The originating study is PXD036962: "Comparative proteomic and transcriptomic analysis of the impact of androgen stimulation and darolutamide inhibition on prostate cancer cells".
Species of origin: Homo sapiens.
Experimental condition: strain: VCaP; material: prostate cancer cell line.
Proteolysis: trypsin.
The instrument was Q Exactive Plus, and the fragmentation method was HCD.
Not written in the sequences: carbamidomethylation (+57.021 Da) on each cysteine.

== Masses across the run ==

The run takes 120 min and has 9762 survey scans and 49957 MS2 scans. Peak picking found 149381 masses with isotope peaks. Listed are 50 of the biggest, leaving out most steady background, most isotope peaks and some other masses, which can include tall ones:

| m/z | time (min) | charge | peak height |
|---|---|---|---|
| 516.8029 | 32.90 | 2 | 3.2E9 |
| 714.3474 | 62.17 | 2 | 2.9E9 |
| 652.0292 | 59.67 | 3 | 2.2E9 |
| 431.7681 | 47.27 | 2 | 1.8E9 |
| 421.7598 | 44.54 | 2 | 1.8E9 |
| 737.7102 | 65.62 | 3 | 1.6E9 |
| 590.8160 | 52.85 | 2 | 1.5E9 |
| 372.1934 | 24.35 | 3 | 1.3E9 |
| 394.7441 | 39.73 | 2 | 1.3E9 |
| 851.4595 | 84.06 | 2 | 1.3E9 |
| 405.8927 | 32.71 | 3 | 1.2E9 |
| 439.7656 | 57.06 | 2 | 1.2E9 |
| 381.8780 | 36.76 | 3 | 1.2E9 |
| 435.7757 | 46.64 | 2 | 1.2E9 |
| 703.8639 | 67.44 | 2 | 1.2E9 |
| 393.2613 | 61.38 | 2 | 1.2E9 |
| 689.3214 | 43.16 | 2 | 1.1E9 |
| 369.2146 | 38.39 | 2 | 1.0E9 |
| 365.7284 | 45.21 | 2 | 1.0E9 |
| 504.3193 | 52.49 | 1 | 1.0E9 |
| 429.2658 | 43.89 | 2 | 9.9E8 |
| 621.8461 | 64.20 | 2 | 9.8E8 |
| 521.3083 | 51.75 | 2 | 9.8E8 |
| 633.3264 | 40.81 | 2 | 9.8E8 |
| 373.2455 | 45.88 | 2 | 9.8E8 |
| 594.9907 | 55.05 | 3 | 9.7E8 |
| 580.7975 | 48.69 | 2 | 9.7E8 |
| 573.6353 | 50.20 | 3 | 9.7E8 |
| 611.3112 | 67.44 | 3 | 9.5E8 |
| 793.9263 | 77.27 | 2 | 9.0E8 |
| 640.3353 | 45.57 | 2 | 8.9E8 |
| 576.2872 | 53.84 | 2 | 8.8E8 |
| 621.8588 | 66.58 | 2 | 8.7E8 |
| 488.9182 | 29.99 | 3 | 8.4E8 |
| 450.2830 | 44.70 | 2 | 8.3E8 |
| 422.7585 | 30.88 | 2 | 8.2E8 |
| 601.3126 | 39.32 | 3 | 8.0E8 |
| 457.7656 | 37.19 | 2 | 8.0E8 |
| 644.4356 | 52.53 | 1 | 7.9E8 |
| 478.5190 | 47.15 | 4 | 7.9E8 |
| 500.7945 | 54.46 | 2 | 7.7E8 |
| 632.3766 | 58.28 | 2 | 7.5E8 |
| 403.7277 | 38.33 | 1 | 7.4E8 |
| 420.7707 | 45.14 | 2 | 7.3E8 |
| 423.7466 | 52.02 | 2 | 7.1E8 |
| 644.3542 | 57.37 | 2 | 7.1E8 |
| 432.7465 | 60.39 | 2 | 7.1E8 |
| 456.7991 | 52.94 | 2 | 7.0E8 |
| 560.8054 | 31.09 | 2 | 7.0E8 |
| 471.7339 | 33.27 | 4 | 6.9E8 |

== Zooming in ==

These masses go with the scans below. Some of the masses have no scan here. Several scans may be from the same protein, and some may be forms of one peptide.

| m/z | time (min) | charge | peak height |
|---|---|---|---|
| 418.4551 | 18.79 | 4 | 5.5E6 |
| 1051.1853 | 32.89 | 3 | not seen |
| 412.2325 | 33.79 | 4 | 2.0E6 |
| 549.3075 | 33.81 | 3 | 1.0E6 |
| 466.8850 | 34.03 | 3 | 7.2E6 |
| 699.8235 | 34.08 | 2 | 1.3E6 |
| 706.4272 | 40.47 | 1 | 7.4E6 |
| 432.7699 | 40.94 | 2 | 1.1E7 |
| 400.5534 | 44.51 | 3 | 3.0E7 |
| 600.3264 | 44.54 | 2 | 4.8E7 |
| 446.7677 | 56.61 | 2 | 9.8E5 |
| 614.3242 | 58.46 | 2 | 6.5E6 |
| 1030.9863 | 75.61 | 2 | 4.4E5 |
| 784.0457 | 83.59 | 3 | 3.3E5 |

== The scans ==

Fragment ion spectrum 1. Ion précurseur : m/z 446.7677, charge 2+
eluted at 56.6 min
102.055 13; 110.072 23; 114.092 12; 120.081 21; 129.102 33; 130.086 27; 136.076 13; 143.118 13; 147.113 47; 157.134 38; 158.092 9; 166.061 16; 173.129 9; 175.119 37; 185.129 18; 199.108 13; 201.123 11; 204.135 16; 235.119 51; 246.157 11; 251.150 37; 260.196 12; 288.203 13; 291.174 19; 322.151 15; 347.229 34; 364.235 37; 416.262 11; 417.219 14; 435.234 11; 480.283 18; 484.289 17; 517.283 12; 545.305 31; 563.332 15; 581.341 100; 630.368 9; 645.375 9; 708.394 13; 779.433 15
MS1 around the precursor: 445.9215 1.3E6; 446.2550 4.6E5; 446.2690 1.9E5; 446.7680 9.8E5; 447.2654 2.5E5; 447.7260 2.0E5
ID: (fo)-IGLPHSIK
Chance of being right: 70%
Annotation: 110.072: immonium H, 114.092: a1, 129.102: y1-18, 130.086: y1-17, 147.113: y1, 199.108: b2, 260.196: y2, 291.174: y5(2+), 322.151: internal PHS, 347.229: y3, 435.234: internal LPHS, 484.289: y4, 563.332: y5-18, 581.341: y5

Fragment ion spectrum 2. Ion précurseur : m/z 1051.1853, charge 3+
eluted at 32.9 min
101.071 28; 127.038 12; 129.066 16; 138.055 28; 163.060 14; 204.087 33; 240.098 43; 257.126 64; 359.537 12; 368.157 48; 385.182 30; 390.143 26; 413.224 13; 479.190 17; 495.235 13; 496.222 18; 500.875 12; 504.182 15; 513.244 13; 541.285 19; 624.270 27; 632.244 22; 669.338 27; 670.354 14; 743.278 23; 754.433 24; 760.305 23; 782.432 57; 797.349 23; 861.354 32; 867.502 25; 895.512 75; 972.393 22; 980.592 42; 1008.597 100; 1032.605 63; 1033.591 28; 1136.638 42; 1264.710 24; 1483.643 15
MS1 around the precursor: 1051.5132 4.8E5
ID: RQQQQLLIQQQQQQQQQQTQQNHM(ox)S with an M+2 precursor
Chance of being right: 95%
Annotation: 101.071: immonium Q, 257.126: internal QQ, 385.182: internal QQQ, 390.143: y3, 413.224: b3, 504.182: y4, 513.244: internal QQQQ, 541.285: b4, 632.244: y5, 669.338: b5, 743.278: y6-17, 754.433: a6, 760.305: y6, 782.432: b6, 797.349: y7-64, 861.354: y7, 895.512: b7, 972.393: y8-17, 980.592: a8, 1008.597: b8, 1136.638: b9, 1264.710: b10, 1483.643: y12-18

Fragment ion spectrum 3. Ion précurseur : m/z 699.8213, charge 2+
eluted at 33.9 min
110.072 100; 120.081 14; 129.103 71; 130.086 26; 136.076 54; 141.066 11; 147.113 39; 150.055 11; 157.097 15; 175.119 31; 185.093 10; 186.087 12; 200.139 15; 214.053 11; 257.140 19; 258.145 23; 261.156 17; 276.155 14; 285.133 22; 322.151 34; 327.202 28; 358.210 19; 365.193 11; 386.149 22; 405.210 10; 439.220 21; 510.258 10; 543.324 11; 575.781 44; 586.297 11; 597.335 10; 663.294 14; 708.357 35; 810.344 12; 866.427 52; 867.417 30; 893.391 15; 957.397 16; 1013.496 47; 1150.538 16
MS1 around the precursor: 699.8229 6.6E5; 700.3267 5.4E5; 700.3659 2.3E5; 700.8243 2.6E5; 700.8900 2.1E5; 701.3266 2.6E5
ID: TM(ox)HFGTPTAYEK
Chance of being right: 99%
Annotation: 110.072: immonium H, 120.081: immonium F, 129.103: y1-18, 130.086: y1-17, 136.076: immonium Y, 147.113: y1, 185.093: b2-64, 257.140: internal HF-28, 258.145: y2-18, 276.155: y2, 285.133: internal HF, 322.151: b3-64, 386.149: b3, 405.210: y7(2+), 439.220: y3, 510.258: y4, 575.781: y10(2+), 708.357: y6, 866.427: y8, 1013.496: y9

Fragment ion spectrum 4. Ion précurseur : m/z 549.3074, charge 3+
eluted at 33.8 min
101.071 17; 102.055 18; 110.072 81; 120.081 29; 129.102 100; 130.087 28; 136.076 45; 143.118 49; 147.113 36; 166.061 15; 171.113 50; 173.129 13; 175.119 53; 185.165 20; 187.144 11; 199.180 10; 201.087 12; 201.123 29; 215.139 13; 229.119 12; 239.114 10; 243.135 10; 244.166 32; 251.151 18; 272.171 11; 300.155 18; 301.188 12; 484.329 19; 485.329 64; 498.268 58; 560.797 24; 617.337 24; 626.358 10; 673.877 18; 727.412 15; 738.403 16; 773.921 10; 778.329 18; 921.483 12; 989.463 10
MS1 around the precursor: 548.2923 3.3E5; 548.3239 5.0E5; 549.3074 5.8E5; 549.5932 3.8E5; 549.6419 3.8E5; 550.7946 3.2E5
ID: VAELLAQGHTKPPER
Chance of being right: 99%
Annotation: 101.071: immonium Q, 102.055: immonium E, 110.072: immonium H, 143.118: a2, 171.113: b2, 175.119: y1, 201.087: internal AE, 215.139: internal EL-28, 239.114: internal HT, 243.135: internal EL, 300.155: b3, 498.268: y4, 560.797: y10(2+), 617.337: y11(2+), 626.358: y5, 673.877: y12(2+), 727.412: y6, 738.403: y13(2+), 773.921: y14(2+), 921.483: y8

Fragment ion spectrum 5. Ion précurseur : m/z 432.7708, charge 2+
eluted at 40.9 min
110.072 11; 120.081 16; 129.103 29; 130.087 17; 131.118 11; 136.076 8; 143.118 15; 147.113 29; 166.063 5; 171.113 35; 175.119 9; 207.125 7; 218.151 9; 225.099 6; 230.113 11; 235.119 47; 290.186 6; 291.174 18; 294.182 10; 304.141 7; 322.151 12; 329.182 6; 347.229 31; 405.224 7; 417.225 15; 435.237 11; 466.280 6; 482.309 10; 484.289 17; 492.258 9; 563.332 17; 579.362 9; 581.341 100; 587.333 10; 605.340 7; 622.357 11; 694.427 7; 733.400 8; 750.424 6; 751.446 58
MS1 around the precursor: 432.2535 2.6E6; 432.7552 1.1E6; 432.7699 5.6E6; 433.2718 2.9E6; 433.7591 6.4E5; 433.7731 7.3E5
ID: IGLPHSIK
Chance of being right: 99%
Annotation: 110.072: immonium H, 129.103: y1-18, 130.087: y1-17, 143.118: a2, 147.113: y1, 171.113: b2, 207.125: internal PH-28, 225.099: internal HS, 235.119: internal PH, 291.174: y5(2+), 304.141: internal PHS-18, 322.151: internal PHS, 347.229: y3, 405.224: internal GLPH, 435.237: internal LPHS, 466.280: y4-18, 484.289: y4, 563.332: y5-18, 581.341: y5, 587.333: b6-18, 605.340: b6, 694.427: y6, 751.446: y7

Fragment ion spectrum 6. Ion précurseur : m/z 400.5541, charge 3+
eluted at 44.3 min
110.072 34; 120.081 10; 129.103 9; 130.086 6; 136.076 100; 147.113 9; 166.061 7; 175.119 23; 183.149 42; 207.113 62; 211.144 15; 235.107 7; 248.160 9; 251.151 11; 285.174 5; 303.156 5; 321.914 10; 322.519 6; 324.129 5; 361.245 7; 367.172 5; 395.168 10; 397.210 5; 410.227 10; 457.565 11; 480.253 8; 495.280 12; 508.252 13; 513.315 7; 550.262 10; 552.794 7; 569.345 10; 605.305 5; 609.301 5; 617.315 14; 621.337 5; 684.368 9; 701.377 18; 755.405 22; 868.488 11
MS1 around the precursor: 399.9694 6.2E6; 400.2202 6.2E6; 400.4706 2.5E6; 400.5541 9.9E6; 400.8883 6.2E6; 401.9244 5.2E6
ID: AYPLADAHLTK
Chance of being right: 99%
Annotation: 110.072: immonium H, 129.103: y1-18, 130.086: y1-17, 136.076: immonium Y, 147.113: y1, 183.149: internal PL-28, 207.113: a2, 211.144: internal PL, 235.107: b2, 248.160: y2, 251.151: internal HL, 285.174: y5(2+), 322.519: y9(3+), 324.129: internal DAH, 361.245: y3, 395.168: internal ADAH, 397.210: internal PLAD, 569.345: y5, 605.305: internal PLADAH, 684.368: y6, 755.405: y7, 868.488: y8

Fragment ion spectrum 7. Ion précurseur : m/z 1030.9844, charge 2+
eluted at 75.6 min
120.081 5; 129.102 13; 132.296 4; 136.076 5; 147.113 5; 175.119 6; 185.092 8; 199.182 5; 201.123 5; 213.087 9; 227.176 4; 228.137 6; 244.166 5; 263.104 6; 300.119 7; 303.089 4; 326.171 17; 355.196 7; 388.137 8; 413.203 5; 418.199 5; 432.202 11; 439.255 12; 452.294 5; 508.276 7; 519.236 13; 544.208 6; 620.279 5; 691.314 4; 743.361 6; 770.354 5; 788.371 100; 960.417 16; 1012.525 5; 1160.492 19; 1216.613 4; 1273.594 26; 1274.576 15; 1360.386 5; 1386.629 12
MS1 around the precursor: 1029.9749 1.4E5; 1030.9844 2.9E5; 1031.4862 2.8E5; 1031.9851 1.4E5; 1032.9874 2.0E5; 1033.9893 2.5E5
ID: FDSPDLLLEAGDPATSPCR
Chance of being right: 99%
Annotation: 120.081: immonium F, 175.119: y1, 185.092: internal SP, 199.182: internal LL-28, 213.087: internal PD, 227.176: internal LL, 263.104: b2, 300.119: internal DSP, 326.171: internal PDL, 413.203: internal SPDL, 432.202: y3, 439.255: internal PDLL, 519.236: y4, 544.208: b5-18, 620.279: y5, 691.314: y6, 770.354: y7-18, 788.371: b7, 960.417: y9, 1160.492: y11, 1273.594: b12

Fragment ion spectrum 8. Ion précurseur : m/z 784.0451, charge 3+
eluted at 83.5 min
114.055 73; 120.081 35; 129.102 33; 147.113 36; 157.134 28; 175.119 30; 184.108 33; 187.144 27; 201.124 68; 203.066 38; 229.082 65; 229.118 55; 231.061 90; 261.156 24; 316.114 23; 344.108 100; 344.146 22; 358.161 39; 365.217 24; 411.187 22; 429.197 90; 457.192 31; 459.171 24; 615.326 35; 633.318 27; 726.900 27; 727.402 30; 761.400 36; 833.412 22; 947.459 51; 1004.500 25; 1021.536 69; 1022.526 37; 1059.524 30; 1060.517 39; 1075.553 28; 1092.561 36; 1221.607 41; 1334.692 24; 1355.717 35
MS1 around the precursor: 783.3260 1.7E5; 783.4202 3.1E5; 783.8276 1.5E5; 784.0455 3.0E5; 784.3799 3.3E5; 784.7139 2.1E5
ID: (ac)-ADDIDIEAMLEAPYKKDENK
Chance of being right: 99%
Annotation: 114.055: b1, 129.102: y1-18, 147.113: y1, 201.124: internal DI-28, 203.066: internal DD-28, 229.082: b2, 229.118: internal DI, 231.061: internal DD, 261.156: y2, 316.114: a3, 344.108: b3, 344.146: internal DDI, 358.161: internal DIE, 429.197: a4, 457.192: b4, 459.171: internal DDID, 633.318: y5, 833.412: y14(2+), 947.459: y16(2+), 1004.500: y8-17, 1021.536: y8, 1075.553: y9-17, 1092.561: y9, 1221.607: y10, 1334.692: y11

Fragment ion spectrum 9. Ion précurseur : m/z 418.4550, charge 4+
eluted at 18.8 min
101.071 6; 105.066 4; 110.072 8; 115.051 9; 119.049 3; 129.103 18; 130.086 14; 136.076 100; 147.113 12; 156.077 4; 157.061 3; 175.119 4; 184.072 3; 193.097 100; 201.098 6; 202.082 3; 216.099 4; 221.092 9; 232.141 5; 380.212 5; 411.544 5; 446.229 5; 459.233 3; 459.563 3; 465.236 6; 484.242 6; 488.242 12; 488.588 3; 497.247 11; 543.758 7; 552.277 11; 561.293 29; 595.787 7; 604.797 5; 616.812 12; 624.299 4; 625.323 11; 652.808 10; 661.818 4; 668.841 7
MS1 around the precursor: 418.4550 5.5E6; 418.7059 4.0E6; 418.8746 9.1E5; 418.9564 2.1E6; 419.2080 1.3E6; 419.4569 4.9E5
ID: no peptide assigned

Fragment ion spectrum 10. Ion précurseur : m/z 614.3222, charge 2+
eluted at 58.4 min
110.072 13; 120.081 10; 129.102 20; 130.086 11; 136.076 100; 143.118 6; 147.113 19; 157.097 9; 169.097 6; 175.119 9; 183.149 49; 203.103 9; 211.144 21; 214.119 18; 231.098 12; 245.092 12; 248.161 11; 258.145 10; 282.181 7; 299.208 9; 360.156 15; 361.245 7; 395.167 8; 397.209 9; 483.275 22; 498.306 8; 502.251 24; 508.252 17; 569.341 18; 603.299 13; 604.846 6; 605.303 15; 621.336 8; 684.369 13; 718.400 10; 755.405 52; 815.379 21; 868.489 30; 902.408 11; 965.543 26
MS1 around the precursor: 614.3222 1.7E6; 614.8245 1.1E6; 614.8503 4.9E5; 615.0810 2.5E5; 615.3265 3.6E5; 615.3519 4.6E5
Against scan 6, this peptide measures about 27.99 Da heavier. The peaks in common include scan 6's y1, y2, y3, y5, y6, y7 and y8.
ID: (fo)-AYPLADAHLTK
Chance of being right: 90%
Annotation: 110.072: immonium H, 129.102: y1-18, 130.086: y1-17, 136.076: immonium Y, 147.113: y1, 183.149: internal PL-28, 211.144: internal PL, 245.092: b2-18, 248.161: y2, 282.181: internal PLA, 360.156: b3, 361.245: y3, 395.167: internal ADAH, 397.209: internal PLAD, 483.275: y9(2+), 498.306: y4, 569.341: y5, 605.303: internal PLADAH, 684.369: y6, 755.405: y7, 868.489: y8, 965.543: y9

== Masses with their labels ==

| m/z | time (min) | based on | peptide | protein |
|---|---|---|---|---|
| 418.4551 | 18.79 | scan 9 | no label | - |
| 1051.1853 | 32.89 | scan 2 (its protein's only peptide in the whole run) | RQQQQLLIQQQQQQQQQQTQQNHM(ox)S with an M+2 precursor | LIN7A (rests on one peptide) |
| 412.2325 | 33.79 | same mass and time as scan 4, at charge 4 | VAELLAQGHTKPPER | FBXW5 |
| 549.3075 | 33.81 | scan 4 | VAELLAQGHTKPPER | FBXW5 |
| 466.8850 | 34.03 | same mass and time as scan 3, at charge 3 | TM(ox)HFGTPTAYEK | XPNPEP1 |
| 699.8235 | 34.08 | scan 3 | TM(ox)HFGTPTAYEK | XPNPEP1 |
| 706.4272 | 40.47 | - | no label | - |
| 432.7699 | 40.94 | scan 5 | IGLPHSIK | RBM39 |
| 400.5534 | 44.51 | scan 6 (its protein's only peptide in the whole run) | AYPLADAHLTK | SNU13 (rests on one peptide) |
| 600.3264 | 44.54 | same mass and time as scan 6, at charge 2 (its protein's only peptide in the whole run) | AYPLADAHLTK | SNU13 (rests on one peptide) |
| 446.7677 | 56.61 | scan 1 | (fo)-IGLPHSIK (uncertain) | RBM39, if the peptide is right |
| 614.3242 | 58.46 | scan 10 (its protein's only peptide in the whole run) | (fo)-AYPLADAHLTK | SNU13 (rests on one peptide) |
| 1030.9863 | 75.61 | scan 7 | FDSPDLLLEAGDPATSPCR | FBXW5 |
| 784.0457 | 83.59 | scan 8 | (ac)-ADDIDIEAMLEAPYKKDENK | RBM39 |

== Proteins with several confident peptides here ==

- Scans 4 and 7: 2 peptides of F-box/WD repeat-containing protein 5 (FBXW5, Q969U6). These scans cover residues 260-278 and 327-341 of its 566 residues.
- Scans 5 and 8: 2 peptides of RNA-binding protein 39 (RBM39, Q14498). These scans cover residues 2-21 and 112-119 of its 530 residues. Scan 1 may belong here too.